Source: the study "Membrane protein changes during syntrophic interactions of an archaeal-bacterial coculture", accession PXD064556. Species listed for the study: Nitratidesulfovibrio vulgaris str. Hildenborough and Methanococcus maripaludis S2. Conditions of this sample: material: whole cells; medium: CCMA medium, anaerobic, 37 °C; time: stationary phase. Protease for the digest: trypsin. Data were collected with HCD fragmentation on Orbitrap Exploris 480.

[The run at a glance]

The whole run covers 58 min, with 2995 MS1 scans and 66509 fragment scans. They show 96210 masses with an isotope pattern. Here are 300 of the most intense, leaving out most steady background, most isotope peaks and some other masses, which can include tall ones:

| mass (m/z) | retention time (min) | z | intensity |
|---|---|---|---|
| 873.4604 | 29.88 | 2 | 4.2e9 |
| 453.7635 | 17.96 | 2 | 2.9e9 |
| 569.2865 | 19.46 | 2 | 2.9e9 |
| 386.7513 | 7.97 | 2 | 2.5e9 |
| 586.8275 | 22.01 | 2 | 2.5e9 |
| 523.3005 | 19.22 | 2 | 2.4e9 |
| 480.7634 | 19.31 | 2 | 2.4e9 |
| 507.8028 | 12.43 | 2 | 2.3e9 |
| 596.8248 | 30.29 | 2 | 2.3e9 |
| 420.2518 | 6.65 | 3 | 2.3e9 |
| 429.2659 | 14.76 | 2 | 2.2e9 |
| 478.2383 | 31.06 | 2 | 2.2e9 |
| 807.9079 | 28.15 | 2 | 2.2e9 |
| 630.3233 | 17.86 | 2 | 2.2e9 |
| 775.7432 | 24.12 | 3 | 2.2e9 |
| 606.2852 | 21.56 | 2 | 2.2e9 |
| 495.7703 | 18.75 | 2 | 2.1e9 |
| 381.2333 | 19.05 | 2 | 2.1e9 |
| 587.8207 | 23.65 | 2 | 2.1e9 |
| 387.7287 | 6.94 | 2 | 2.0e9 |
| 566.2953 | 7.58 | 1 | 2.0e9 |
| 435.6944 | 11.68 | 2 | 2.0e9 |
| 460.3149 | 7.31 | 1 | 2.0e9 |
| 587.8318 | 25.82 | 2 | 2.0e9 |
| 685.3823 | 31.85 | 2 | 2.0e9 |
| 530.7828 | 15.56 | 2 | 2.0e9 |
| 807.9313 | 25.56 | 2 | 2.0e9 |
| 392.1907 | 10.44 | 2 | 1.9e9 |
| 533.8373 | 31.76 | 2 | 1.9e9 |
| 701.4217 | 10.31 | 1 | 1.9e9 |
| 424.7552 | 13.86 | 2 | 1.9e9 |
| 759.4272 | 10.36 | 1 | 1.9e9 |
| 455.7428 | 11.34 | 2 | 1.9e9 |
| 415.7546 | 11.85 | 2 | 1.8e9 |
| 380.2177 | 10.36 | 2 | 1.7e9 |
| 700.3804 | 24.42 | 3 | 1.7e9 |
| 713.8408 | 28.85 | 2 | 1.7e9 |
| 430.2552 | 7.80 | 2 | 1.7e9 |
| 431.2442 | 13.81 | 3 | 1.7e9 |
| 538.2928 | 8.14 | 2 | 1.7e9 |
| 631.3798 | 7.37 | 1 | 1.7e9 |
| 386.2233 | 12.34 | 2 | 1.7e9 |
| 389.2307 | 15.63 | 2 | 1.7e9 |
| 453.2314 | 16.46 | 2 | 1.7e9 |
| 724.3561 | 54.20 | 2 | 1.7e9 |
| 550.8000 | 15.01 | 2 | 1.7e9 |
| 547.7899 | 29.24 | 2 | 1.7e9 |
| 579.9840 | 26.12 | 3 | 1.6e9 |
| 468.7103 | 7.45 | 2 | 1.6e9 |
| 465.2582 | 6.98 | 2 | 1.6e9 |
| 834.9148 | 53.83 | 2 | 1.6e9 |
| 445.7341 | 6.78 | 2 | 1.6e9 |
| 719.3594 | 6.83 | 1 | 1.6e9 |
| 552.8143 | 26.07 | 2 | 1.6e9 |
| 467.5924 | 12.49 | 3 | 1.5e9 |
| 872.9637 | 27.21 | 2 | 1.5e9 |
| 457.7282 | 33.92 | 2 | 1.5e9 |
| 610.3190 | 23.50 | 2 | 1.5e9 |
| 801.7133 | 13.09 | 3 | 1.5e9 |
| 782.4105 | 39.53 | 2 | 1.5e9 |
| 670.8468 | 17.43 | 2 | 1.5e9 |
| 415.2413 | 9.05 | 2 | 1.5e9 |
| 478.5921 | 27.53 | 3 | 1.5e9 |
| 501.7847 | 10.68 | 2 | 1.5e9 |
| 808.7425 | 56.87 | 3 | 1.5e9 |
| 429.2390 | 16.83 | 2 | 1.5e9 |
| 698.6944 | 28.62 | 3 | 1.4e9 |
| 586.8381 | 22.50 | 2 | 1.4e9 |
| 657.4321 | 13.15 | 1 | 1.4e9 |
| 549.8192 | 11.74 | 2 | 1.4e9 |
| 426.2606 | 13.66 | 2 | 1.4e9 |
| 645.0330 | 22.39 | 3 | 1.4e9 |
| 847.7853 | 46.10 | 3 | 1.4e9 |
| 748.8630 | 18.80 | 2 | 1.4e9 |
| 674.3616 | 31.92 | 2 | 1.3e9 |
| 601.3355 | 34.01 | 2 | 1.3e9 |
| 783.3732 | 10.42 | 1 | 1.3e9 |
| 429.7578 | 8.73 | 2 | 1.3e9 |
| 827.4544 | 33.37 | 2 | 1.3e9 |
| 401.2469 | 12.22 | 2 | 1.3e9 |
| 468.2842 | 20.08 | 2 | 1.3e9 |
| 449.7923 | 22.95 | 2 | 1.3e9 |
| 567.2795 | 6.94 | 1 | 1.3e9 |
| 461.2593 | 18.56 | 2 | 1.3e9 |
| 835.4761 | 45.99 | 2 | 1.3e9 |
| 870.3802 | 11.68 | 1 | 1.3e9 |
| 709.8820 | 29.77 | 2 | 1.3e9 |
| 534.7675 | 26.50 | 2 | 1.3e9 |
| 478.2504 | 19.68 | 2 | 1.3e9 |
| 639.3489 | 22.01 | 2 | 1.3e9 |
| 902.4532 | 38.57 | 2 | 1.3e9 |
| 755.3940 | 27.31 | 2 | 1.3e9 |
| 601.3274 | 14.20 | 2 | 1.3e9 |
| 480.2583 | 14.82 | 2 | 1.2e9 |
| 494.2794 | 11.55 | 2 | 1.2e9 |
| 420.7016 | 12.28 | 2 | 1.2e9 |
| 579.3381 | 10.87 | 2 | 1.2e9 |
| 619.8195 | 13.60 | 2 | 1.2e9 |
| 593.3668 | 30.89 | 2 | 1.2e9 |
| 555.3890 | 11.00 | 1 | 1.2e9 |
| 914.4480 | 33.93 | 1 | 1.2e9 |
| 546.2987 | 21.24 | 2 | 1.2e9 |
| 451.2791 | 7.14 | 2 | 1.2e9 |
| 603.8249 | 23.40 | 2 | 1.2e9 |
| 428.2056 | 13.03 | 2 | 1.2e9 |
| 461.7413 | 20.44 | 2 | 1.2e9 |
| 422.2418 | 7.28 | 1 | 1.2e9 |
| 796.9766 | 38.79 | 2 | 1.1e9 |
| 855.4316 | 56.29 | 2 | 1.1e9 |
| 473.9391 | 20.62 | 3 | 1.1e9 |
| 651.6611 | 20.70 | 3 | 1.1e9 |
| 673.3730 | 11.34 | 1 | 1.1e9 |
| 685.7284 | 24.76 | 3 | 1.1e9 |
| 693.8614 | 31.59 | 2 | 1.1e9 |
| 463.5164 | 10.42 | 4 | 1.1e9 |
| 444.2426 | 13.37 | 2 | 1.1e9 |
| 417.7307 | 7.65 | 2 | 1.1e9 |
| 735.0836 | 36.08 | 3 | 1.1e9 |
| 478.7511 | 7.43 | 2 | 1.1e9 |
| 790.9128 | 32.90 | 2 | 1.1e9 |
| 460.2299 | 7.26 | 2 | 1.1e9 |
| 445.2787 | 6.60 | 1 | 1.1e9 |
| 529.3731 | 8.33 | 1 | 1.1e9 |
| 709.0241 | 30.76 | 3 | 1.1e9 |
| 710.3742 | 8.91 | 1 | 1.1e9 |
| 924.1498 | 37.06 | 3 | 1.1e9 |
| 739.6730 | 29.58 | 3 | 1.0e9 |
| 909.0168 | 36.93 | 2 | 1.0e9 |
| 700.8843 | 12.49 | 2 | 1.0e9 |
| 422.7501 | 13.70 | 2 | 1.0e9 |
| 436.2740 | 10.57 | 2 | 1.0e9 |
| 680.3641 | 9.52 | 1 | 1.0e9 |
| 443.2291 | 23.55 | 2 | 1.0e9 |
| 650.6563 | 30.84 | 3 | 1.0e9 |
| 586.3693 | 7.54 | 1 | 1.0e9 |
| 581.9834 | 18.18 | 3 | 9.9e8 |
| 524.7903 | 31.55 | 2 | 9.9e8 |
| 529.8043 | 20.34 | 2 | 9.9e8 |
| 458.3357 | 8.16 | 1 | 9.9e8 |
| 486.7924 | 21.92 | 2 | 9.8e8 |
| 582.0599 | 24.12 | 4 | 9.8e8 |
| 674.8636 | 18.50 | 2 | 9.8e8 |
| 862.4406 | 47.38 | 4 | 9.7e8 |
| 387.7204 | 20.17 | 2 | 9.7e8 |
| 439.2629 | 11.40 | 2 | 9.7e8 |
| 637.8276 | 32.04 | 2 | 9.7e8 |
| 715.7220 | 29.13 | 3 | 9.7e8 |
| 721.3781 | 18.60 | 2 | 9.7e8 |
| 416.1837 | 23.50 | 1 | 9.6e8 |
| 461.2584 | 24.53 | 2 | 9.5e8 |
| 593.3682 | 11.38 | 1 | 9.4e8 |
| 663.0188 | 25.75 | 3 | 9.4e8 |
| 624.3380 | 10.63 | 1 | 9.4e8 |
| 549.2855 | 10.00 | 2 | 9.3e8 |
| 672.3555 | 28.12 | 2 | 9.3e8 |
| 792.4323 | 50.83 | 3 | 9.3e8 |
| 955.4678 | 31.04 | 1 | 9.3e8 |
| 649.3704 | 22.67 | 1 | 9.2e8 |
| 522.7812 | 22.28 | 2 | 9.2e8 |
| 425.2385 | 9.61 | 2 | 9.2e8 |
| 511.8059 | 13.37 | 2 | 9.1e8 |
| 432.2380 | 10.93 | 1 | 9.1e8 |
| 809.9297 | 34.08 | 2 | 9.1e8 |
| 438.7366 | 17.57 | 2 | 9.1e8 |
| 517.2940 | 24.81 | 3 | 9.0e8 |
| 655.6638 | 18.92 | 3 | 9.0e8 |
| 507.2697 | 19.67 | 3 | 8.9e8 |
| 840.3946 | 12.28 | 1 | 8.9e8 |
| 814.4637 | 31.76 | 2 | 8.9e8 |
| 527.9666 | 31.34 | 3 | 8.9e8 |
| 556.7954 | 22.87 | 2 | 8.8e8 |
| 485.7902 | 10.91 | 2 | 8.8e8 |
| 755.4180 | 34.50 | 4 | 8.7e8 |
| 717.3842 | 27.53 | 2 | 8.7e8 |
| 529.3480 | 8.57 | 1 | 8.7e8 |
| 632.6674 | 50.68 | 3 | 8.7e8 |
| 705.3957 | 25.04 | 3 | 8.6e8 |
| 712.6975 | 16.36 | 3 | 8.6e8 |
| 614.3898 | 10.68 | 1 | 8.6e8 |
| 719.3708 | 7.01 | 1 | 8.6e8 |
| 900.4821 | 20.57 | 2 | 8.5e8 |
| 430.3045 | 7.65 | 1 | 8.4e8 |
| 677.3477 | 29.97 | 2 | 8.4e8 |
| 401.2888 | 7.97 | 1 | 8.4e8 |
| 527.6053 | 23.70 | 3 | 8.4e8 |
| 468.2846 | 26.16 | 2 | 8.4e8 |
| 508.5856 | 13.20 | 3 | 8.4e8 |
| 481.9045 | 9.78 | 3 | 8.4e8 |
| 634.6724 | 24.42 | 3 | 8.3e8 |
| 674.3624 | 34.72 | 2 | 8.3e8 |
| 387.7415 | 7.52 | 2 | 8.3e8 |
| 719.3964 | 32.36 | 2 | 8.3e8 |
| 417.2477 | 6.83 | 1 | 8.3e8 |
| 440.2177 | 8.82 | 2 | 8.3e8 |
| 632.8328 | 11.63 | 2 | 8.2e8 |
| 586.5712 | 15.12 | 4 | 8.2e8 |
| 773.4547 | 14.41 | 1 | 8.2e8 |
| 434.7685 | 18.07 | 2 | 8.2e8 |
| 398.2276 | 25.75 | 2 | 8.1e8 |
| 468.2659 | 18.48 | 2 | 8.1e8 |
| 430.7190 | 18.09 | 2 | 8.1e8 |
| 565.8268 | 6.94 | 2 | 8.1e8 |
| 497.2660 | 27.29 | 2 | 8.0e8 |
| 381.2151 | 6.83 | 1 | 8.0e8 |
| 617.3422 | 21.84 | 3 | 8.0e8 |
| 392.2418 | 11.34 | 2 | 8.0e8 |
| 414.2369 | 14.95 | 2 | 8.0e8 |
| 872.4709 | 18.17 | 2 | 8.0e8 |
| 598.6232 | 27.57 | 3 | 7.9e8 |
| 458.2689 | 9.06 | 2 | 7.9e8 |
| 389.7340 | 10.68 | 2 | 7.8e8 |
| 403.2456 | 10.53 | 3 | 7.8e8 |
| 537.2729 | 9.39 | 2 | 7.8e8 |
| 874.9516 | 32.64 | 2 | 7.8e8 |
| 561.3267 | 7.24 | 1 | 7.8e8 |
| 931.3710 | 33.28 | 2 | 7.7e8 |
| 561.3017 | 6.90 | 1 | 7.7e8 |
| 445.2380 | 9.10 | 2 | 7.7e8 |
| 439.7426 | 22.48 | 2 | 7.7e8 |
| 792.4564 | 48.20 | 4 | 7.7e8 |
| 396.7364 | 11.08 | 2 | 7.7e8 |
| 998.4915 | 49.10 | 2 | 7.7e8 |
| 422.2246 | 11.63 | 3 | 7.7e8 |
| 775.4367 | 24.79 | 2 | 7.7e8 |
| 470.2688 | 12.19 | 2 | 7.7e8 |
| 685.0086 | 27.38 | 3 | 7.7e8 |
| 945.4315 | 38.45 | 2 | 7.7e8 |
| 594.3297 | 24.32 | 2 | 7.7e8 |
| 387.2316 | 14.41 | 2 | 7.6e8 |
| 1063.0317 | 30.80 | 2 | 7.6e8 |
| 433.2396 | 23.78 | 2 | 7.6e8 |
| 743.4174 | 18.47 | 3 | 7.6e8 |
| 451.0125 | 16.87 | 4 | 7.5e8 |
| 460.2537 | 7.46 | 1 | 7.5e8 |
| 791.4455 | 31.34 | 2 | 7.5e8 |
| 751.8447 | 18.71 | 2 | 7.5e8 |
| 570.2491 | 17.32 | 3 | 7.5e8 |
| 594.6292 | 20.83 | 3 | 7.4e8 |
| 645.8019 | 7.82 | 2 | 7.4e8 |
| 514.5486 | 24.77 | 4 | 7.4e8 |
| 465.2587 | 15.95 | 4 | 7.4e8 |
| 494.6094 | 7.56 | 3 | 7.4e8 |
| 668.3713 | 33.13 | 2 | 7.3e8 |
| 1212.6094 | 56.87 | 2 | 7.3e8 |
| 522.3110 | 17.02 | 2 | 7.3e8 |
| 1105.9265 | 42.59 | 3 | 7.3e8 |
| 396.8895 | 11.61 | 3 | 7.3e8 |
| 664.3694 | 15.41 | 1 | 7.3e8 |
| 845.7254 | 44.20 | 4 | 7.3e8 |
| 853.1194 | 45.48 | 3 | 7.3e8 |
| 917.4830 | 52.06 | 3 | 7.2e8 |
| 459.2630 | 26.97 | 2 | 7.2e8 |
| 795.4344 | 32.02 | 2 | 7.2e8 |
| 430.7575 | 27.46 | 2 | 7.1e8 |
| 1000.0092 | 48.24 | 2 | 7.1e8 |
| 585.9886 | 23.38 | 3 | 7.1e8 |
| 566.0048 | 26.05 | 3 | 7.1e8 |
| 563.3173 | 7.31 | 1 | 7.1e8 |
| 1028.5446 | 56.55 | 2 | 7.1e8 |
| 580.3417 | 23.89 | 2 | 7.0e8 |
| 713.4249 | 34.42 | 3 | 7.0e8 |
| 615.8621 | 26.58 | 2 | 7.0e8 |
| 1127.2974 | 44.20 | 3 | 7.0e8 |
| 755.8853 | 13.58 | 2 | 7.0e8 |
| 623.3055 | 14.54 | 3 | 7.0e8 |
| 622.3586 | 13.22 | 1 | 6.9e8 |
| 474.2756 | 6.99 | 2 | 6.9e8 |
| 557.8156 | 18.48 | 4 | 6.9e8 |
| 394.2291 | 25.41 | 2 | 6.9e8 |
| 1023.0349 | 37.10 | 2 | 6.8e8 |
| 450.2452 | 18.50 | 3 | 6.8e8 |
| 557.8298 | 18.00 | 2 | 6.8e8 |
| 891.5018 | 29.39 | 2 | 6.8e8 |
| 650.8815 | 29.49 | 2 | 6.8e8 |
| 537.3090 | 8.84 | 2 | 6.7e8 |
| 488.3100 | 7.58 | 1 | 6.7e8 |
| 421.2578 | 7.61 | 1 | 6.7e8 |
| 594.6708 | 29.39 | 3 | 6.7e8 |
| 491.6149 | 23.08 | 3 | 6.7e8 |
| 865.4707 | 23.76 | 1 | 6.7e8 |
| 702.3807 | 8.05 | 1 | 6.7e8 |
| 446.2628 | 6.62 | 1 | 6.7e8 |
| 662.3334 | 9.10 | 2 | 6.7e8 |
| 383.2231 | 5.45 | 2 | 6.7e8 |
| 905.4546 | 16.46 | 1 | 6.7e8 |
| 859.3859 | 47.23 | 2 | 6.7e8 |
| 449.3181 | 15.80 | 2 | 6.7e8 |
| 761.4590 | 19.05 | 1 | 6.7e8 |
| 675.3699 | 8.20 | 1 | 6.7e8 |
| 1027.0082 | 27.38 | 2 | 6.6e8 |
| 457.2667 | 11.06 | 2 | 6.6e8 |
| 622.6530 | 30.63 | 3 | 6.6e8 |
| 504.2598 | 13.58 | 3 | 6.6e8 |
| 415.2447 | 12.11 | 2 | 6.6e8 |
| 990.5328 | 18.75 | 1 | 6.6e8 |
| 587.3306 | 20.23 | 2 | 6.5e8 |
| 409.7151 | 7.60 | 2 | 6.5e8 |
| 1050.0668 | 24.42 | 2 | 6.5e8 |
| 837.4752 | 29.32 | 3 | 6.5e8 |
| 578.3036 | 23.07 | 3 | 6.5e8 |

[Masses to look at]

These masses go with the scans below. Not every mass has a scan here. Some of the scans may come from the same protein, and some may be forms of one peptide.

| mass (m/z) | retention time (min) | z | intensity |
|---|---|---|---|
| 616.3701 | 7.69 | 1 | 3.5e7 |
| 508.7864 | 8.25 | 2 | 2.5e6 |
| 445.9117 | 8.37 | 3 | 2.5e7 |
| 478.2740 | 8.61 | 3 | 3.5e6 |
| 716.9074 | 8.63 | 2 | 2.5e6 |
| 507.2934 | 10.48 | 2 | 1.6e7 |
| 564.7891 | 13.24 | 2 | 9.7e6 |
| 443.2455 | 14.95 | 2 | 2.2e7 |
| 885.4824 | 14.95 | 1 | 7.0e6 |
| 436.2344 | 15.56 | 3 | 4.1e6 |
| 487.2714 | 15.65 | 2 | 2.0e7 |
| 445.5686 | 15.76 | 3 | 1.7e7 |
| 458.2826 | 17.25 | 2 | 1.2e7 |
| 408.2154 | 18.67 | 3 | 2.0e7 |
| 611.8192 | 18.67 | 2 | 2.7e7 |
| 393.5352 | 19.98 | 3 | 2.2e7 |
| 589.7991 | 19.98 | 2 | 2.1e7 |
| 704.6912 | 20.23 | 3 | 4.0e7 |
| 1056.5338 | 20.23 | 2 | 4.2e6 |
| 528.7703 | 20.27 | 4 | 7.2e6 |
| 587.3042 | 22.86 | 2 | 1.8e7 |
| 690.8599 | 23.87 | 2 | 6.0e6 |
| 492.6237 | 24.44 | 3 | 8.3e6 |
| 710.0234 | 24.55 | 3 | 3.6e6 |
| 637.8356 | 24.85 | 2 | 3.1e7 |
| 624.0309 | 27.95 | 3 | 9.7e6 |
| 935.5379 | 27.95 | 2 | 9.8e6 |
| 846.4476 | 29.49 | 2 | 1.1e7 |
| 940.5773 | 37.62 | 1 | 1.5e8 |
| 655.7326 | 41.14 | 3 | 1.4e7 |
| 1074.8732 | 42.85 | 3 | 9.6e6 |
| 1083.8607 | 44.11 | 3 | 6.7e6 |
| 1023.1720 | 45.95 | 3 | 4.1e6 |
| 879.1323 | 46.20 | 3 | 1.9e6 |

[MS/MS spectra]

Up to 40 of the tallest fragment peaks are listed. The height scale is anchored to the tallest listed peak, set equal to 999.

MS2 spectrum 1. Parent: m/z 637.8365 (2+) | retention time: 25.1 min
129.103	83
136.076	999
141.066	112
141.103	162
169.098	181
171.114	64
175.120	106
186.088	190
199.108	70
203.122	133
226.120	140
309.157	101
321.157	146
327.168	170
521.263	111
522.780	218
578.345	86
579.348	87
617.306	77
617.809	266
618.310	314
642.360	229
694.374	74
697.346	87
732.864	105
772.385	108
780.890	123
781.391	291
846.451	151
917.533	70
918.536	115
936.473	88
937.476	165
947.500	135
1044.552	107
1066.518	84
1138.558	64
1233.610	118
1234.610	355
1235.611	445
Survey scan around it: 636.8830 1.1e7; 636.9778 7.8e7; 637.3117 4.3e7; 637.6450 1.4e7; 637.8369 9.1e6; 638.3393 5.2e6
Interpretation: MVPTGFPNVNAK, highly likely, 90%
Assigned peaks: {"y6": 642.360, "y8": 846.451, "y9": 947.500, "y10": 1044.552, "y10 2+": 522.780, "y1-H2O": 129.103, "a2": 203.122}
Likely also present: GGAYPAGTPAEGWDFQKR [z=3] - y1 175.120, b3 186.088, y4 578.345, y7 936.473, y10 1233.610

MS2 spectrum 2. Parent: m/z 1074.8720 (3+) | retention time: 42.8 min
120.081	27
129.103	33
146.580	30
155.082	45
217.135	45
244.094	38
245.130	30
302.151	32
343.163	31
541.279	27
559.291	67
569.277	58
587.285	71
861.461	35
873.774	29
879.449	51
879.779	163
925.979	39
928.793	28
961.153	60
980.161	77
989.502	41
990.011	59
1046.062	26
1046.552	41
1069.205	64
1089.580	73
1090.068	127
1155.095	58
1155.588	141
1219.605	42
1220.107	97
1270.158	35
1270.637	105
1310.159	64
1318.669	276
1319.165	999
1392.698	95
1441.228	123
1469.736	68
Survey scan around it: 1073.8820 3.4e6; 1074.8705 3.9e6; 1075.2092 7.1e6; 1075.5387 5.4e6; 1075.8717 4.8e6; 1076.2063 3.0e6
Interpretation: VGEGPFPTEMSLQEAENLGVVEYGTVTGRR, about even, 60%
Assigned peaks: {"y18 2+": 989.502, "y19 2+": 1046.062, "y20 2+": 1089.580, "y21 2+": 1155.095, "y22 2+": 1219.605, "y23 2+": 1270.158, "y24 2+": 1318.669, "b4": 343.163, "b6": 587.285, "y24-NH3 2+": 1310.159, "b6-H2O": 569.277, "a2": 129.103, "a6": 559.291, "precursor-NH3 3+": 1069.205, "internal GEG": 244.094, "internal GPF": 302.151, "imm(F)": 120.081, "y18 2+ 13C": 990.011, "y21 2+ 13C": 1155.588, "y22 2+ 13C": 1220.107}

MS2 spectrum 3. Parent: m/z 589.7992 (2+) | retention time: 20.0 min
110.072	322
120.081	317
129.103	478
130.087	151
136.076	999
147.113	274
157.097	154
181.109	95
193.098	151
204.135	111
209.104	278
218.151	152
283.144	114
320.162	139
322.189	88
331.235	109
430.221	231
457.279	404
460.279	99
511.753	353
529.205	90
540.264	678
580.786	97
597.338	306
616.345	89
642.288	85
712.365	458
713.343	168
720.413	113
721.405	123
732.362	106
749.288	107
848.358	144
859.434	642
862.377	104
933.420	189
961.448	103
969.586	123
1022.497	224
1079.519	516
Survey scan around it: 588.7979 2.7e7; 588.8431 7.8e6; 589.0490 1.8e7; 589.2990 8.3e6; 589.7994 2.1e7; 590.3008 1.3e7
Interpretation: VGYFDHELAK, almost certain, 99%
Assigned peaks: {"y1": 147.113, "y2": 218.151, "y3": 331.235, "y4": 460.279, "y5": 597.338, "y6": 712.365, "y7": 859.434, "y7 2+": 430.221, "y8": 1022.497, "y8 2+": 511.753, "y9": 1079.519, "y9 2+": 540.264, "b2": 157.097, "b3": 320.162, "b7": 848.358, "b8": 961.448, "y1-NH3": 130.087, "a2": 129.103, "internal FDHE": 529.205, "imm(H)": 110.072, "imm(F)": 120.081, "imm(Y)": 136.076}

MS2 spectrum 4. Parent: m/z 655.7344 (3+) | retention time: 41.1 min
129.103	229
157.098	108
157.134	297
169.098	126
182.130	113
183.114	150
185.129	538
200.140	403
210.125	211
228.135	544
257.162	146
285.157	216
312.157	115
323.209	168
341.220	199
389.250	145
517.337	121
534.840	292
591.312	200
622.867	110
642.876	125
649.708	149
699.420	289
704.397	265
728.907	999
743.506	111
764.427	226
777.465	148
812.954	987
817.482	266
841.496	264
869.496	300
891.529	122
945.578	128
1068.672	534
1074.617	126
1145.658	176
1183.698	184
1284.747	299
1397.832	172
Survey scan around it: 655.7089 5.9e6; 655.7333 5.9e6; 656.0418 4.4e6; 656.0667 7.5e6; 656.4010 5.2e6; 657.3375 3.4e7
Interpretation: LAVGAGVLTDPEVLIKEIK, highly likely, 90%
Assigned peaks: {"y4": 517.337, "y6": 743.506, "y9": 1068.672, "y9 2+": 534.840, "y10": 1183.698, "y11": 1284.747, "y11 2+": 642.876, "y12": 1397.832, "y12 2+": 699.420, "y14 2+": 777.465, "y16 2+": 841.496, "b2": 185.129, "b4": 341.220, "y1-H2O": 129.103, "b4-H2O": 323.209, "a2": 157.134, "internal VGAG": 285.157}
Likely also present: QVIPAPDVAEKLLSDTLR [z=3] - b2 228.135, y3 389.250, y5 591.312, y6 704.397, y7 817.482, y8 945.578, y9 1074.617, y10 1145.658

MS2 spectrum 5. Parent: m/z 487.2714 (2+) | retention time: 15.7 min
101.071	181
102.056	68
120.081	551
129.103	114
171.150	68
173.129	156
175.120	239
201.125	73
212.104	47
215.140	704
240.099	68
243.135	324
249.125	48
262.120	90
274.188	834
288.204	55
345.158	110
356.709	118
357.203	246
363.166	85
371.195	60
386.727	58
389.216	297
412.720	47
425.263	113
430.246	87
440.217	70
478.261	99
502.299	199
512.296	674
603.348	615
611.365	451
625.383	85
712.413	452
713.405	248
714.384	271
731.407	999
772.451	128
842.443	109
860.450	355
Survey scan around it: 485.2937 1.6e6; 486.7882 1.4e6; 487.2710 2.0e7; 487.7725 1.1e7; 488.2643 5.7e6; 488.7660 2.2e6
Interpretation: LEQTIDVR, almost certain, 99%
Assigned peaks: {"y1": 175.120, "y2": 274.188, "y3": 389.216, "y4": 502.299, "y5": 603.348, "y6": 731.407, "y7": 860.450, "b2": 243.135, "b3": 371.195, "y6-NH3": 714.384, "y6-H2O 2+": 357.203, "y7-H2O": 842.443, "a2": 215.140, "precursor-H2O 2+": 478.261, "imm(Q)": 101.071, "imm(E)": 102.056}

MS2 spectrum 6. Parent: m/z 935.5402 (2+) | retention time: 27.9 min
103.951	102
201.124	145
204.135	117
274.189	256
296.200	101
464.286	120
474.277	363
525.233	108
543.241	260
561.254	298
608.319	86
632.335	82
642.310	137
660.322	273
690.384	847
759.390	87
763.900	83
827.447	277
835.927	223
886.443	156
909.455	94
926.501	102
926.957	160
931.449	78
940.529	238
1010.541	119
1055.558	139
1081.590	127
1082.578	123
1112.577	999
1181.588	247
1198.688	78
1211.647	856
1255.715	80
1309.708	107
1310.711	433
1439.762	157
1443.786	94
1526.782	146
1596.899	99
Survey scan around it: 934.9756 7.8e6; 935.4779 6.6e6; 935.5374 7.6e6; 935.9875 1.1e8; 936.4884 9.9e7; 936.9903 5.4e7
Interpretation: VTLISTGPKLEQTIDVR, highly likely, 90%
Assigned peaks: {"y2": 274.189, "y10": 1198.688, "y11": 1255.715, "y13": 1443.786, "b2": 201.124, "b15": 1596.899, "b3-H2O": 296.200}
Likely also present: VTGSSEVVGDIHPEFLGK [z=2] - y2 204.135, b6 561.254, b7 660.322, y6 690.384, b8 759.390, y7 827.447, b10 931.449, y8 940.529, y9 1055.558, y10 1112.577, b12 1181.588, y11 1211.647, y12 1310.711, y13 1439.762

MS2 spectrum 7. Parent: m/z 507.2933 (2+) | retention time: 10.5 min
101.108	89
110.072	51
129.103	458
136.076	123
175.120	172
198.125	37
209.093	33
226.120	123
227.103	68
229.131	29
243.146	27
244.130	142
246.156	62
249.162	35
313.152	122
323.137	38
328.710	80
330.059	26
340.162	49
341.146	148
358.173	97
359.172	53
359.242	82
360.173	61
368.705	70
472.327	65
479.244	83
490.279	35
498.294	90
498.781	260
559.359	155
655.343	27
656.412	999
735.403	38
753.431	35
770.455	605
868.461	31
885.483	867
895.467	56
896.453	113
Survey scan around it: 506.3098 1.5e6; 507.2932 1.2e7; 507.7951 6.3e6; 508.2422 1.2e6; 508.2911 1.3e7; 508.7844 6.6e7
Interpretation: KDNPSIIAR, almost certain, 99%
Assigned peaks: {"y1": 175.120, "y2": 246.156, "y3": 359.242, "y4": 472.327, "y5": 559.359, "y6": 656.412, "y6 2+": 328.710, "y7": 770.455, "y8": 885.483, "b2": 244.130, "b3": 358.173, "b6": 655.343, "y2-NH3": 229.131, "y7-NH3": 753.431, "y8-NH3": 868.461, "b2-H2O": 226.120, "b2-NH3": 227.103, "b3-H2O": 340.162, "b3-NH3": 341.146, "a1": 101.108, "precursor-NH3 2+": 498.781}

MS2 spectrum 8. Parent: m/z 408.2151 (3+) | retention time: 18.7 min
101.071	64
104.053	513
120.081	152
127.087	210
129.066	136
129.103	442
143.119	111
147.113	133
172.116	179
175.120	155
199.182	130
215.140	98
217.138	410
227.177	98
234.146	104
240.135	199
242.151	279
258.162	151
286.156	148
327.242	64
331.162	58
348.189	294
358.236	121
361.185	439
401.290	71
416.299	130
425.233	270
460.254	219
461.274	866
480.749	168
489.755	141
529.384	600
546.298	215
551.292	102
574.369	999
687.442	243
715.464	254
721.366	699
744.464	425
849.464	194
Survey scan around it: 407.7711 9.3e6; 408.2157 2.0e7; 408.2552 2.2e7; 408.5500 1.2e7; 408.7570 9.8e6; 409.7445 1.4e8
Interpretation: MLEKFNVGER, almost certain, 99%
Assigned peaks: {"y1": 175.120, "y3": 361.185, "y4": 460.254, "y6": 721.366, "y7": 849.464, "y7 2+": 425.233, "y8 2+": 489.755, "y9 2+": 546.298, "y2-H2O": 286.156, "y8-H2O 2+": 480.749, "a2": 217.138, "imm(M)": 104.053, "imm(F)": 120.081}
Likely also present: AGLLLNSK [z=2] - b2 129.066, y1 147.113, y2 234.146, b3 242.151, y3 348.189, y4 461.274, y6 687.442, y7 744.464

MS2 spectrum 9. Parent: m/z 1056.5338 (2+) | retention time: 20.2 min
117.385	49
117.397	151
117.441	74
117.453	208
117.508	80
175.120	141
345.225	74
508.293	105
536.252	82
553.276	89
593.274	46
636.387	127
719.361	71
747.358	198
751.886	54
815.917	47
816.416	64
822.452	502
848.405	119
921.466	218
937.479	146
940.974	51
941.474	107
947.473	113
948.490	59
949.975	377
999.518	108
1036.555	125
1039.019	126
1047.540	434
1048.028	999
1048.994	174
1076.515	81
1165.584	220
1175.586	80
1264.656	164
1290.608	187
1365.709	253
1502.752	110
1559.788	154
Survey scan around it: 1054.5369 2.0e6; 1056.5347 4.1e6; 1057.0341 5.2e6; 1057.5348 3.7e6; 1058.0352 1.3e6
Interpretation: GGVGPNAGHTVEVDGEKYGIR, almost certain, 99%
Assigned peaks: {"y1": 175.120, "y3": 345.225, "y4": 508.293, "y5": 636.387, "y7": 822.452, "y8": 937.479, "y9": 1036.555, "y10": 1165.584, "y11": 1264.656, "y12": 1365.709, "y13 2+": 751.886, "y14": 1559.788, "y15 2+": 815.917, "y17 2+": 921.466, "y18 2+": 949.975, "y19 2+": 999.518, "b7": 553.276, "b9": 747.358, "b10": 848.405, "b11": 947.473, "b12": 1076.515, "b13": 1175.586, "b14": 1290.608, "y18-H2O 2+": 940.974, "b7-NH3": 536.252, "b8-NH3": 593.274, "a9": 719.361, "precursor-NH3 2+": 1048.028, "y15 2+ 13C": 816.416, "y18-H2O 2+ 13C": 941.474}

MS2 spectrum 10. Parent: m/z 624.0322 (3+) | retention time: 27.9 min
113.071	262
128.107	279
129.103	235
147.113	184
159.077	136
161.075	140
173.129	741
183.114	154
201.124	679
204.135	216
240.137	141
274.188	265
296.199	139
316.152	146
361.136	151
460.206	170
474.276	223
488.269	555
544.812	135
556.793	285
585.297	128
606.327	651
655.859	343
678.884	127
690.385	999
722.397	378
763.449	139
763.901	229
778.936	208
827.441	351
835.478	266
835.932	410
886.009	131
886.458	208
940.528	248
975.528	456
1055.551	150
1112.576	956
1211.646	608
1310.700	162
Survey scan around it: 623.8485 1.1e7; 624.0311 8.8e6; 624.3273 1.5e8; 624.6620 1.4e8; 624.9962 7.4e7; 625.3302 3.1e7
Interpretation: VTLISTGPKLEQTIDVR, highly likely, 90%
Assigned peaks: {"y2": 274.188, "y12 2+": 678.884, "y13 2+": 722.397, "y14 2+": 778.936, "y15 2+": 835.478, "y16 2+": 886.009, "b2": 201.124, "b2-H2O": 183.114, "b3-H2O": 296.199, "a2": 173.129}
Likely also present: VTGSSEVVGDIHPEFLGK [z=3] - y1 147.113, y2 204.135, y6 690.385, y7 827.441, y8 940.528, y9 1055.551, y10 1112.576, y11 1211.646

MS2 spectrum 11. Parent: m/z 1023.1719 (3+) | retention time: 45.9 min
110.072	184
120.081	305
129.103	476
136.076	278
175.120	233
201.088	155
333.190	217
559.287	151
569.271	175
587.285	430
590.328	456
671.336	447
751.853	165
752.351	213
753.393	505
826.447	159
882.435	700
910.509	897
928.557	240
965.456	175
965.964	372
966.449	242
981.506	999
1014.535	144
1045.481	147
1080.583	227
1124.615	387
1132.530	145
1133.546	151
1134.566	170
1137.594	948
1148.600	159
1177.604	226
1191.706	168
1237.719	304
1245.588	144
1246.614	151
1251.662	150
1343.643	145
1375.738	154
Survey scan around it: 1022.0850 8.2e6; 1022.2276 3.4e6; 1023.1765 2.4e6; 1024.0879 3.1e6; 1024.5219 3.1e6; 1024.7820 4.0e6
Interpretation: VGEGPFPTEMSLQEAENLGVVEYGTVTGR with an M+1 precursor, more likely than not, 70%; VGEGPFPTEMSLQEAEDLGVVEYGTVTGR, less likely, 20%
The fragments do not clearly separate these candidates.
Assigned peaks, taking the likeliest candidate: {"y1": 175.120, "y3": 333.190, "y6": 590.328, "y7": 753.393, "y8": 882.435, "y9": 981.506, "y10": 1080.583, "y11": 1137.594, "b6": 587.285, "b12": 1245.588, "b6-H2O": 569.271, "a2": 129.103, "a6": 559.287, "internal EA": 201.088, "imm(F)": 120.081, "imm(Y)": 136.076}

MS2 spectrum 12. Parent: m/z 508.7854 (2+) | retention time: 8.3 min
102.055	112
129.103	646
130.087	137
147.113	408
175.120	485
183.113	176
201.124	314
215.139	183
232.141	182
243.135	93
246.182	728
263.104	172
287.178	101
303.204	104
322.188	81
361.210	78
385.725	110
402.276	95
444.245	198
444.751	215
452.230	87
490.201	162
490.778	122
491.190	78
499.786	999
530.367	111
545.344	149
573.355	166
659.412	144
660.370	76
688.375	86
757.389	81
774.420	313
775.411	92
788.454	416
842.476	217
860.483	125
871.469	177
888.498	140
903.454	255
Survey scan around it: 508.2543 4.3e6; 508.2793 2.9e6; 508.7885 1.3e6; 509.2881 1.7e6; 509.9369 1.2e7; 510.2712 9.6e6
Interpretation: EVEEKVGVK, almost certain, 99%
Assigned peaks: {"y1": 147.113, "y2": 246.182, "y3": 303.204, "y4": 402.276, "y5": 530.367, "y6": 659.412, "y7": 788.454, "y1-H2O": 129.103, "y1-NH3": 130.087, "y7-H2O 2+": 385.725, "a1": 102.055, "a2": 201.124, "precursor-H2O 2+": 499.786}
Likely also present: KSLDEIRR [z=2] - y1 175.120, b4 444.245, y5 688.375, b7 842.476, y7 888.498

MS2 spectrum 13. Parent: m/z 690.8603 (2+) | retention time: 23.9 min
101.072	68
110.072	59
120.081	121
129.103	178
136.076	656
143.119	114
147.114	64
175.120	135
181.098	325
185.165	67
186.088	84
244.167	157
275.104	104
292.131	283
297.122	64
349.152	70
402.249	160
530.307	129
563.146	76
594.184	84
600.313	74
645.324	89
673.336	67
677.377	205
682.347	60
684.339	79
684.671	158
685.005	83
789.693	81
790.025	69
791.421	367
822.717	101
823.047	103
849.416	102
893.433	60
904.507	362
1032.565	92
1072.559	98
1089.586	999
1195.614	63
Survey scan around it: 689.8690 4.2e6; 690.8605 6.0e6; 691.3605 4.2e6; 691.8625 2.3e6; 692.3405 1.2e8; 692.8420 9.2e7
Interpretation: YQGQLNFQGAVR, almost certain, 99%
Assigned peaks: {"y1": 175.120, "y4": 402.249, "y5": 530.307, "y6": 677.377, "y7": 791.421, "y8": 904.507, "y9": 1032.565, "y10": 1089.586, "b2": 292.131, "b3": 349.152, "y10-NH3": 1072.559, "b2-NH3": 275.104, "precursor-NH3 2+": 682.347, "internal QG": 186.088, "imm(Q)": 101.072, "imm(F)": 120.081, "imm(Y)": 136.076}

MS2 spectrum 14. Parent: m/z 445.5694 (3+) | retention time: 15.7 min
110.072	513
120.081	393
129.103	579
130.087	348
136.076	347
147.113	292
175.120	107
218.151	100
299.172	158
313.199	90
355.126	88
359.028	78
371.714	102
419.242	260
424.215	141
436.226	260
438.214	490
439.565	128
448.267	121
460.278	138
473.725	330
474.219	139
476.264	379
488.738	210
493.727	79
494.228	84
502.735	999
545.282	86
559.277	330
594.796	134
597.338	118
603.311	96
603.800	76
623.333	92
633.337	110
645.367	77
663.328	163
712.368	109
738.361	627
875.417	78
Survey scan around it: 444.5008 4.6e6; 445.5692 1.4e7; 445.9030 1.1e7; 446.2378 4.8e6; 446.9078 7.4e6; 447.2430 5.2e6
Compared with scan 3, the neutral mass is about 156.10 Da heavier. The peaks in common include scan 3's y1, y2, y4, y5 and y6. Moved by the same mass: that scan's b2 to 313.199 (b3 here), b3 to 476.264 (b4 here).
Interpretation: RVGYFDHELAK, almost certain, 99%
Assigned peaks: {"y1": 147.113, "y2": 218.151, "y4": 460.278, "y5": 597.338, "y5 2+": 299.172, "y6": 712.368, "b3": 313.199, "b4": 476.264, "b5": 623.333, "b6": 738.361, "b7": 875.417, "b7 2+": 438.214, "b8 2+": 502.735, "b9 2+": 559.277, "b10 2+": 594.796, "y1-H2O": 129.103, "y1-NH3": 130.087, "b8-H2O 2+": 493.727, "a4": 448.267, "precursor-H2O 3+": 439.565, "imm(H)": 110.072, "imm(F)": 120.081, "imm(Y)": 136.076, "b8-H2O 2+ 13C": 494.228}

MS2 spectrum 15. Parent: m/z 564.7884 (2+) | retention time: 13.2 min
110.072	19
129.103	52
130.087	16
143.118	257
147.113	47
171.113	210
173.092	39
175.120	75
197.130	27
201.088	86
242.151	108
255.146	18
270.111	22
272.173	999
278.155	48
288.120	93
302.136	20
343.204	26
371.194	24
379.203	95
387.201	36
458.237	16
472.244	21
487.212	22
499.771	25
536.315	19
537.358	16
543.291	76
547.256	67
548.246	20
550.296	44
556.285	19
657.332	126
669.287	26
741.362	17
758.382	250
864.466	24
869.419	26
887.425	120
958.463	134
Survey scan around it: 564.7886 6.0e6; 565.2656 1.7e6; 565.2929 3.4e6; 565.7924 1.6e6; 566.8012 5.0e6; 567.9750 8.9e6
Interpretation: GLAETNGVDPR, almost certain, 99%
Assigned peaks: {"y1": 175.120, "y2": 272.173, "y3": 387.201, "y5": 543.291, "y6": 657.332, "y7": 758.382, "y8": 887.425, "y9": 958.463, "b2": 171.113, "b3": 242.151, "b4": 371.194, "b5": 472.244, "y2-NH3": 255.146, "y7-NH3": 741.362, "y8-H2O": 869.419, "a2": 143.118, "internal AE-CO": 173.092, "internal AE": 201.088, "internal AET": 302.136}

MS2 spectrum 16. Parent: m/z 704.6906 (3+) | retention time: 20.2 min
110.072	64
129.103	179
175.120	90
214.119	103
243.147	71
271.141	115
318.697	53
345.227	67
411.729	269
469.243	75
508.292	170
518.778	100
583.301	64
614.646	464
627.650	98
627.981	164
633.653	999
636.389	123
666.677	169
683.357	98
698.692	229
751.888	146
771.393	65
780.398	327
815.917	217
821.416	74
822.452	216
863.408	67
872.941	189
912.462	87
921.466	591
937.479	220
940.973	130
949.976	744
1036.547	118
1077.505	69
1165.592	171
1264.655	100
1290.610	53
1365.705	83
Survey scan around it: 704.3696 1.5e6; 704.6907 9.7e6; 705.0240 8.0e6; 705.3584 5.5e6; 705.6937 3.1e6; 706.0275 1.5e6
Same neutral mass as scan 9, in a different charge state and at about the same time. The peaks in common include that scan's y9, y10, y11, y12, y13 2+, y15 2+, y17 2+ and y18 2+.
Interpretation: GGVGPNAGHTVEVDGEKYGIR, almost certain, 99%
Assigned peaks: {"y1": 175.120, "y3": 345.227, "y4": 508.292, "y5": 636.389, "y5 2+": 318.697, "y7": 822.452, "y7 2+": 411.729, "y8": 937.479, "y8 2+": 469.243, "y9": 1036.547, "y9 2+": 518.778, "y10": 1165.592, "y10 2+": 583.301, "y11": 1264.655, "y12": 1365.705, "y12 2+": 683.357, "y13 2+": 751.888, "y14 2+": 780.398, "y15 2+": 815.917, "y16 2+": 872.941, "y17 2+": 921.466, "y18 2+": 949.976, "y18 3+": 633.653, "y19 3+": 666.677, "b3": 214.119, "b4": 271.141, "b14": 1290.610, "y14-H2O 2+": 771.393, "y17-H2O 2+": 912.462, "y18-H2O 2+": 940.973, "a4": 243.147, "precursor-H2O 3+": 698.692, "imm(H)": 110.072}

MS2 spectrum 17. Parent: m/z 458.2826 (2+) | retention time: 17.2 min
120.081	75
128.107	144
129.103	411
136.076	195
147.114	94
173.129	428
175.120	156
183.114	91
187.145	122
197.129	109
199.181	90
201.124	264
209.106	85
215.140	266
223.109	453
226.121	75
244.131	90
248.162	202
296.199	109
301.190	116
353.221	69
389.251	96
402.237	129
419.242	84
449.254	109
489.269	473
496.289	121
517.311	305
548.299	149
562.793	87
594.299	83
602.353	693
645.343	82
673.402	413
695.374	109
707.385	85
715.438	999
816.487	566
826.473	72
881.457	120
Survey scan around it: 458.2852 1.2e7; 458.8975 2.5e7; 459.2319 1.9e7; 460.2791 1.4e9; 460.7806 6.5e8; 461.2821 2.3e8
Interpretation: VTLISTGPK, almost certain, 99%
Assigned peaks: {"y1": 147.114, "y3": 301.190, "y4": 402.237, "y5": 489.269, "y6": 602.353, "y7": 715.438, "y8": 816.487, "b2": 201.124, "y1-H2O": 129.103, "b2-H2O": 183.114, "b3-H2O": 296.199, "a2": 173.129, "internal TL-CO": 187.145, "internal TL-H2O": 197.129, "internal TL": 215.140}

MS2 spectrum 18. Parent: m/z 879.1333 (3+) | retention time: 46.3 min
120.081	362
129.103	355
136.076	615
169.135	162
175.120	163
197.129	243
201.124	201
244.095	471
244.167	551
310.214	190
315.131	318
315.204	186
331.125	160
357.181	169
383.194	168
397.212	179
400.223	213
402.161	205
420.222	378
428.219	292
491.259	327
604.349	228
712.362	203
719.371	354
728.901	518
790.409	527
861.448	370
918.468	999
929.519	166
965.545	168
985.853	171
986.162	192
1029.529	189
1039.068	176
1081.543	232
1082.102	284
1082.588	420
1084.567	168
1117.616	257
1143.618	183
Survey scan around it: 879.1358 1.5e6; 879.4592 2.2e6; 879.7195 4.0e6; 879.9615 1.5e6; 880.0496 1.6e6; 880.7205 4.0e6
Interpretation: DTNAASFAADVGIGPTKIDEVVAVFK, about even, 60%
Assigned peaks: {"y3 2+": 197.129, "y18 2+": 929.519, "y21 2+": 1082.102, "y22 2+": 1117.616, "b3": 331.125, "b4": 402.161, "y1-H2O": 129.103, "imm(F)": 120.081}

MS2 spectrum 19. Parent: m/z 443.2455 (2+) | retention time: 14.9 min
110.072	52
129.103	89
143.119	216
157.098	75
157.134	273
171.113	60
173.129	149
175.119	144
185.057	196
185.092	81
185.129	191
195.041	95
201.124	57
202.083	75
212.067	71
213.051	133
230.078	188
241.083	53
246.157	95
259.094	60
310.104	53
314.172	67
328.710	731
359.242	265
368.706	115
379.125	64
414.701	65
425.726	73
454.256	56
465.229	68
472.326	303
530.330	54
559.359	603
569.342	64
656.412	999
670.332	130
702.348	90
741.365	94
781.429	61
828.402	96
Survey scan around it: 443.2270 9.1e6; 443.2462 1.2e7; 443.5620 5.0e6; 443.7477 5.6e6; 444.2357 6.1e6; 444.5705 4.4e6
Compared with scan 7, the neutral mass is about 128.10 Da lighter. Recurring here: scan 7's y1, y2, y3, y4, y5, y6 and y6 2+. Moved by the same mass: scan 7's b3 to 230.078 (b2 here).
Interpretation: DNPSIIAR, almost certain, 99%
Assigned peaks: {"y1": 175.119, "y2": 246.157, "y3": 359.242, "y4": 472.326, "y5": 559.359, "y6": 656.412, "y6 2+": 328.710, "b2": 230.078, "b2-H2O": 212.067, "b2-NH3": 213.051, "b3-NH3": 310.104, "a2": 202.083, "internal PS-CO": 157.098, "internal IA-CO": 157.134, "internal SI-CO": 173.129, "internal PS": 185.092, "internal IA": 185.129, "internal SI": 201.124}
Likely also present: GLLDTSASEHAAR [z=3] - b2 171.113, y4 454.256, y6 670.332, y7 741.365, y8 828.402

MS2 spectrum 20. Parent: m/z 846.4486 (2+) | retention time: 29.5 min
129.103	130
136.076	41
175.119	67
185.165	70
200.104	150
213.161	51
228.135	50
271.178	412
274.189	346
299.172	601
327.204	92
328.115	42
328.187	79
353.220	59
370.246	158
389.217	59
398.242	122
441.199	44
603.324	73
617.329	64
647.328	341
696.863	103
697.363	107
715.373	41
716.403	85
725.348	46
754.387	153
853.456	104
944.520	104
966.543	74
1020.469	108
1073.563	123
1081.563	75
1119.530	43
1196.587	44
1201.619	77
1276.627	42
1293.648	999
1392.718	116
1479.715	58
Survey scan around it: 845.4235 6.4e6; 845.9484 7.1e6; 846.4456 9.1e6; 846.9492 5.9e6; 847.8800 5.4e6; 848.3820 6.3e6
Interpretation: LVDYQEVELSNLNR, highly likely, 90%
Assigned peaks: {"y1": 175.119, "y5": 603.324, "y6": 716.403, "y8": 944.520, "y9": 1073.563, "y10": 1201.619, "y12": 1479.715, "b2": 213.161, "b3": 328.187, "a2": 185.165, "imm(Y)": 136.076}
Likely also present: AAGVVPDDIVHLDDVR [z=2] - b3 200.104, y2 274.189, b4 299.172, y3 389.217, b5 398.242, y5 617.329, b8 725.348, y6 754.387, y7 853.456, y8 966.543, y9 1081.563, y10 1196.587, y11 1293.648, y12 1392.718

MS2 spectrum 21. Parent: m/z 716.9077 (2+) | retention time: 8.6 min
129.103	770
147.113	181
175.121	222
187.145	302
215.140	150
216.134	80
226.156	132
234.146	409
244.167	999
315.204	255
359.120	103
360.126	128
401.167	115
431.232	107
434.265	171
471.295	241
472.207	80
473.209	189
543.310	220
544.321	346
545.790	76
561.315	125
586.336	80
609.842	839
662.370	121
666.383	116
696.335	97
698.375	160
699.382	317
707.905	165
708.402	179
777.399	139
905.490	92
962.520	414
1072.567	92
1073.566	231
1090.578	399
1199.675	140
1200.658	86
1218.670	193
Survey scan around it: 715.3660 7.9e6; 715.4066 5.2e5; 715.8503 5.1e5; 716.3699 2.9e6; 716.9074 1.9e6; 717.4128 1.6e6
Interpretation: TLKQGKDVESISK, almost certain, 99%
Assigned peaks: {"y1": 147.113, "y2": 234.146, "y4": 434.265, "y6": 662.370, "y7": 777.399, "y8": 905.490, "y9": 962.520, "y10": 1090.578, "y10 2+": 545.790, "y11": 1218.670, "y11 2+": 609.842, "y12 2+": 666.383, "b2": 215.140, "b4": 471.295, "b11": 1199.675, "y1-H2O": 129.103, "y2-H2O": 216.134, "y10-H2O": 1072.567, "y11-H2O": 1200.658, "a2": 187.145, "precursor-H2O 2+": 707.905, "precursor-NH3 2+": 708.402}

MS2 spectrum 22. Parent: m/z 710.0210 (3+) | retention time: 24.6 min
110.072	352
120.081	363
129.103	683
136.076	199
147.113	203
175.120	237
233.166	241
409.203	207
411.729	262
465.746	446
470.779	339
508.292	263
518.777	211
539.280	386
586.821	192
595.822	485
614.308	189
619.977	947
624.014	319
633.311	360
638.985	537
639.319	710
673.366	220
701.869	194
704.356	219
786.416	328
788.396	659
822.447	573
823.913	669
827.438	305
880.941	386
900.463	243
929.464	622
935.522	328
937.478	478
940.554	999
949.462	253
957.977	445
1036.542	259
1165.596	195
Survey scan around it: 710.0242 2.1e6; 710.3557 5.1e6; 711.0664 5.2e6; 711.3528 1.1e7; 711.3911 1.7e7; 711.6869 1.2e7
Compared with scan 9, this peptide measures about 15.99 Da heavier. Recurring here: scan 9's y1, y4, y7, y8, y9 and y10. Moved by the same mass, divided by the ion's charge: scan 9's y15 2+ to 823.913, y17 2+ to 929.464, y18 2+ to 957.977.
Interpretation: GGVGPNAGH(+15.99)TVEVDGEKYGIR, more likely than not, 70%
Assigned peaks: {"y1": 175.120, "y4": 508.292, "y7": 822.447, "y7 2+": 411.729, "y8": 937.478, "y9": 1036.542, "y9 2+": 518.777, "y10": 1165.596, "y14 2+": 788.396, "y15 2+": 823.913, "y16 2+": 880.941, "y17 2+": 929.464, "y18 2+": 957.977, "y18 3+": 638.985, "y18-NH3 2+": 949.462, "precursor-NH3 3+": 704.356, "imm(H)": 110.072, "imm(Y)": 136.076, "y18 3+ 13C": 639.319}

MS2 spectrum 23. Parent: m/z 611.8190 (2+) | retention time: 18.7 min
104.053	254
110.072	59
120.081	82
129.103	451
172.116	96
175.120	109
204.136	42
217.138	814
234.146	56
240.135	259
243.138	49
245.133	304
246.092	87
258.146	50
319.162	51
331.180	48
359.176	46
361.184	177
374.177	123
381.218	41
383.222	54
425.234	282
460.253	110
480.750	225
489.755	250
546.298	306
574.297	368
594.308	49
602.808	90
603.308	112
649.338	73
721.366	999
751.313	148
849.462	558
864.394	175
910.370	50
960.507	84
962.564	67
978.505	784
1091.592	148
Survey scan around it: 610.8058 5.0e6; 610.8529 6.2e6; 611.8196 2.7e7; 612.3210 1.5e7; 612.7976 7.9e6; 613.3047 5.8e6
Same neutral mass as scan 8, at another charge and at about the same time. Shared peaks include that scan's y1, y3, y4, y6, y7, y7 2+, y8 2+ and y9 2+.
Interpretation: MLEKFNVGER, almost certain, 99%
Assigned peaks: {"y1": 175.120, "y3": 361.184, "y4": 460.253, "y5": 574.297, "y6": 721.366, "y7": 849.462, "y7 2+": 425.234, "y8": 978.505, "y8 2+": 489.755, "y9": 1091.592, "y9 2+": 546.298, "b2": 245.133, "b3": 374.177, "b5": 649.338, "y8-H2O 2+": 480.750, "a2": 217.138, "precursor-H2O 2+": 602.808, "precursor-NH3 2+": 603.308, "internal EK-H2O": 240.135, "internal EK": 258.146, "imm(M)": 104.053, "imm(F)": 120.081}

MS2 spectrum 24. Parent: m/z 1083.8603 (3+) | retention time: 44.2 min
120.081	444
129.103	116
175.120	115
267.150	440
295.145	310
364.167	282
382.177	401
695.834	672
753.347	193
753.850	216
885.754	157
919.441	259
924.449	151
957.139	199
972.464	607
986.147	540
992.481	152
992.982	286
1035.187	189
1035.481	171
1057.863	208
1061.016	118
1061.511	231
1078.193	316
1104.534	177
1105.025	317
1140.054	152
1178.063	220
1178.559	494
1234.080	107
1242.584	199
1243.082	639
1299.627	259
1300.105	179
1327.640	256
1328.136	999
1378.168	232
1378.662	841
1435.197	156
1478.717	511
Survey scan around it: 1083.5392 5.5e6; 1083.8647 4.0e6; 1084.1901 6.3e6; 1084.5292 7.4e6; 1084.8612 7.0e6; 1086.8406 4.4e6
Interpretation: unknown

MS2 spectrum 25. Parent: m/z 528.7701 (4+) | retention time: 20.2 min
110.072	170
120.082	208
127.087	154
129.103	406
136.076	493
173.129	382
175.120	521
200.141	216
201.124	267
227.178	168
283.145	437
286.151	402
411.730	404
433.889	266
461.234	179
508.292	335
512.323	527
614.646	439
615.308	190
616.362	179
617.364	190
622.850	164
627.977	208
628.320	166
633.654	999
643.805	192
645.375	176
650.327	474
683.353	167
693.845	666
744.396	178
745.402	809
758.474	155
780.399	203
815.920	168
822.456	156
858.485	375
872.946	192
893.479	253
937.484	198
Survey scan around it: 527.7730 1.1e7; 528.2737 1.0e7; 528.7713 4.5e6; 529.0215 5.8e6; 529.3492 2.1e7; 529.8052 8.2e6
Same neutral mass as scan 16, at another charge and at about the same time. The peaks in common include scan 16's y7, y7 2+, y8, y12 2+, y14 2+, y15 2+, y16 2+ and y18 3+.
Interpretation: GGVGPNAGHTVEVDGEKYGIR, almost certain, 99%
Assigned peaks: {"y1": 175.120, "y4": 508.292, "y7": 822.456, "y7 2+": 411.730, "y8": 937.484, "y12 2+": 683.353, "y14 2+": 780.399, "y15 2+": 815.920, "y16 2+": 872.946, "y17 3+": 614.646, "y18 3+": 633.654, "imm(H)": 110.072, "imm(Y)": 136.076}

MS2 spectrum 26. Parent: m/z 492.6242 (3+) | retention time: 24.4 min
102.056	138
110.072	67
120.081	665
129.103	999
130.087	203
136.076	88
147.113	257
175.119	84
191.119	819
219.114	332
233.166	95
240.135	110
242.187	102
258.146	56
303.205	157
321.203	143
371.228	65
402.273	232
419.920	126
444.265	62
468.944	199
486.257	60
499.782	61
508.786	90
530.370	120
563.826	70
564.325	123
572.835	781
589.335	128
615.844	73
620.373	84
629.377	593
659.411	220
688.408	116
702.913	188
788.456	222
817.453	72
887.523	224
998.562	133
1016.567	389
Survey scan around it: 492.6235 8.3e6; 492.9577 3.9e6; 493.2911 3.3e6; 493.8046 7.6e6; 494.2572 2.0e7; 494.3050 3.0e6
Against scan 12, the neutral mass is about 459.29 Da heavier. Shared peaks include that scan's y1, y3, y4, y5, y6 and y7.
Interpretation: AFIKEVEEKVGVK, almost certain, 99%
Assigned peaks: {"y1": 147.113, "y3": 303.205, "y4": 402.273, "y5": 530.370, "y6": 659.411, "y7": 788.456, "y8": 887.523, "y8 2+": 444.265, "y9": 1016.567, "y9 2+": 508.786, "y10 2+": 572.835, "y11 2+": 629.377, "y11 3+": 419.920, "y12 2+": 702.913, "y12 3+": 468.944, "b2": 219.114, "b5": 589.335, "b6": 688.408, "b7": 817.453, "b11 2+": 615.844, "y1-H2O": 129.103, "y1-NH3": 130.087, "y6-H2O 2+": 321.203, "y9-H2O": 998.562, "y9-H2O 2+": 499.782, "y10-H2O 2+": 563.826, "y10-NH3 2+": 564.325, "y11-H2O 2+": 620.373, "a2": 191.119, "internal KE-H2O": 240.135, "internal IK": 242.187, "internal KE": 258.146, "internal IKE": 371.228, "internal KEVE": 486.257, "imm(E)": 102.056, "imm(F)": 120.081}

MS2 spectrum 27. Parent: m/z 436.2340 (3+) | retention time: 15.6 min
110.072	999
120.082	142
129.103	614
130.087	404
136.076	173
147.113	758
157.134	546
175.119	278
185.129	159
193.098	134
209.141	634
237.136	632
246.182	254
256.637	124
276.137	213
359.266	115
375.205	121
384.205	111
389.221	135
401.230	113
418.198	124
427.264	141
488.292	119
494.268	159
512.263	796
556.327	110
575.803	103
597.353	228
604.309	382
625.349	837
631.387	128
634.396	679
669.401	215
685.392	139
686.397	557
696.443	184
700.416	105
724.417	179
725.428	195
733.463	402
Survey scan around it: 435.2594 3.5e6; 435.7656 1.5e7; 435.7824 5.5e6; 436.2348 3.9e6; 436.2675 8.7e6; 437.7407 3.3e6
Compared with scan 3, this peptide measures about 128.10 Da heavier. Recurring here: scan 3's y1. Shifted by that mass, divided by the ion's charge: scan 3's y5 to 725.428 (y6 here), y7 2+ to 494.268 (y8 2+ here), y8 2+ to 575.803 (y9 2+ here), y9 2+ to 604.309 (y10 2+ here).
Interpretation: VGYFDHELAKK, almost certain, 99%
Assigned peaks: {"y1": 147.113, "y6": 725.428, "y8 2+": 494.268, "y9 2+": 575.803, "y10 2+": 604.309, "y1-NH3": 130.087, "a2": 129.103, "imm(H)": 110.072, "imm(F)": 120.082, "imm(Y)": 136.076}
Likely also present: HVFQIVK [z=2] - b2 237.136, y2 246.182, y3 359.266, b3 384.205, b4 512.263, b5 625.349, y5 634.396, b6 724.417, y6 733.463

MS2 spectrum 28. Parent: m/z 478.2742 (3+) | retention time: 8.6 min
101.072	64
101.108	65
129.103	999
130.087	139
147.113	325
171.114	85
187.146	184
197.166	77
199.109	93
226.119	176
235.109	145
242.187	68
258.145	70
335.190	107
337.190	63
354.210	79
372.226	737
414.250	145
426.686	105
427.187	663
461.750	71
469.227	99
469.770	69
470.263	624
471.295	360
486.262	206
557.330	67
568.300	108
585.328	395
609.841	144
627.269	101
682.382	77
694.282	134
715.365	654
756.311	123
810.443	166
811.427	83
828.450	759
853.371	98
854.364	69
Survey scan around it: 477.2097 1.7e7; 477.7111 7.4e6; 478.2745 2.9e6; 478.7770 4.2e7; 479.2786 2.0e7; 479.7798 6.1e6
Same neutral mass as scan 21, in a different charge state and at about the same time. The peaks in common include that scan's b4, y1 and y11 2+.
Interpretation: TLKQGKDVESISK, highly likely, 90%
Assigned peaks: {"y1": 147.113, "y11 2+": 609.841, "b4": 471.295, "y1-H2O": 129.103, "y1-NH3": 130.087, "a2": 187.146, "imm(Q)": 101.072, "imm(K)": 101.108}

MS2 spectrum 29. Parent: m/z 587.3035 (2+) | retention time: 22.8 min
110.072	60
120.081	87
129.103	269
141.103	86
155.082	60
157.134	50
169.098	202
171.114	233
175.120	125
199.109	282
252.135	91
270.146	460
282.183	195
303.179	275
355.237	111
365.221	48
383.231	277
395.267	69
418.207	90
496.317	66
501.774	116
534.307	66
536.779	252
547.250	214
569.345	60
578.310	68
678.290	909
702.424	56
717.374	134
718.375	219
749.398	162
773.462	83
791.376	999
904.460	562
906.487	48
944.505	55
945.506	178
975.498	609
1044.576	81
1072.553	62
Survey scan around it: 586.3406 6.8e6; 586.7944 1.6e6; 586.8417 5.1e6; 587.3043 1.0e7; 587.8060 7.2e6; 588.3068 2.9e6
Interpretation: TPALIMEDGAR, almost certain, 99%
Assigned peaks: {"y1": 175.120, "y3": 303.179, "y4": 418.207, "y5": 547.250, "y6": 678.290, "y7": 791.376, "y8": 904.460, "y9": 975.498, "y10": 1072.553, "y10 2+": 536.779, "b2": 199.109, "b3": 270.146, "b4": 383.231, "b5": 496.317, "b3-H2O": 252.135, "b4-H2O": 365.221, "a2": 171.114, "a4": 355.237, "internal PA-CO": 141.103, "internal PA": 169.098, "internal PAL": 282.183, "internal PALI": 395.267}

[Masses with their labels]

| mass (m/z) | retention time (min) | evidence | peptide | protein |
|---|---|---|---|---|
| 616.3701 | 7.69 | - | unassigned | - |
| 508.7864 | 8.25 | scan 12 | EVEEKVGVK | purA |
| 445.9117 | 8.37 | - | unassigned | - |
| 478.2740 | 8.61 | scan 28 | TLKQGKDVESISK | purA |
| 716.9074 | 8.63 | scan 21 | TLKQGKDVESISK | purA |
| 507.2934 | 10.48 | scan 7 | KDNPSIIAR | purA |
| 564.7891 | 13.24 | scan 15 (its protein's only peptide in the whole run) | GLAETNGVDPR | Na+/H+ antiporter family protein (Q72AL4) (rests on one peptide) |
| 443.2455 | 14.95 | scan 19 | DNPSIIAR | purA |
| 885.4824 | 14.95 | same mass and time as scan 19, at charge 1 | DNPSIIAR | purA |
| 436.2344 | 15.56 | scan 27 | VGYFDHELAKK | purA |
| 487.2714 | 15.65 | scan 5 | LEQTIDVR | purA |
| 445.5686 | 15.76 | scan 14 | RVGYFDHELAK | purA |
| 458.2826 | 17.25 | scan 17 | VTLISTGPK | purA |
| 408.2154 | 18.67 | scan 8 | MLEKFNVGER | purA |
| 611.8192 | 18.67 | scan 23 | MLEKFNVGER | purA |
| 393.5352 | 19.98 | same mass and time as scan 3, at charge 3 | VGYFDHELAK | purA |
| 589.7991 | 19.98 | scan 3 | VGYFDHELAK | purA |
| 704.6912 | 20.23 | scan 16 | GGVGPNAGHTVEVDGEKYGIR | purA |
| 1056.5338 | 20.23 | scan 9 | GGVGPNAGHTVEVDGEKYGIR | purA |
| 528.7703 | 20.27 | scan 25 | GGVGPNAGHTVEVDGEKYGIR | purA |
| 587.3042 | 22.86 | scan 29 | TPALIMEDGAR | Polymer-forming cytoskeletal protein (Q72DZ5) |
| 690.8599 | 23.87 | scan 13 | YQGQLNFQGAVR | Polymer-forming cytoskeletal protein (Q72DZ5) |
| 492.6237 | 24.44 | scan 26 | AFIKEVEEKVGVK | purA |
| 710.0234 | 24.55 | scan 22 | GGVGPNAGH(+15.99)TVEVDGEKYGIR (uncertain) | purA, if the peptide is right |
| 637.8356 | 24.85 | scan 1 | MVPTGFPNVNAK | purA |
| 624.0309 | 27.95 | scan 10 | VTLISTGPKLEQTIDVR | purA |
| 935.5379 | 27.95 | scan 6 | VTLISTGPKLEQTIDVR | purA |
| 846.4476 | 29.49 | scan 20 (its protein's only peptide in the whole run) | LVDYQEVELSNLNR | Conserved hypothetical membrane related protein (Q6LXW2) (rests on one peptide) |
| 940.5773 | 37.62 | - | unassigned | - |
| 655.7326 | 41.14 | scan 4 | LAVGAGVLTDPEVLIKEIK | purA |
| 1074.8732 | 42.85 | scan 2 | VGEGPFPTEMSLQEAENLGVVEYGTVTGRR (uncertain) | purA, if the peptide is right |
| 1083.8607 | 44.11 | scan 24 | unassigned | - |
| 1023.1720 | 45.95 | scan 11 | VGEGPFPTEMSLQEAENLGVVEYGTVTGR with an M+1 precursor (uncertain) | purA, if the peptide is right |
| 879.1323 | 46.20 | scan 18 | DTNAASFAADVGIGPTKIDEVVAVFK (uncertain) | purA, if the peptide is right |

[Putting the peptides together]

- Scans 1, 3, 4, 5, 6, 7, 8, 9, 10, 12, 14, 16, 17, 19, 21, 23, 25, 26, 27 and 28: 15 peptides of Adenylosuccinate synthetase (purA, Q6LXC0, Methanococcus maripaludis). These scans cover residues 26-96, 142-154, 259-270 and 307-336 of its 338 residues. Scans 2, 11, 18 and 22 may belong here too.
- Scans 13 and 29: 2 peptides of Polymer-forming cytoskeletal protein (DVU_0784, Q72DZ5, Nitratidesulfovibrio vulgaris). These scans cover residues 16-27 and 89-99 of its 115 residues.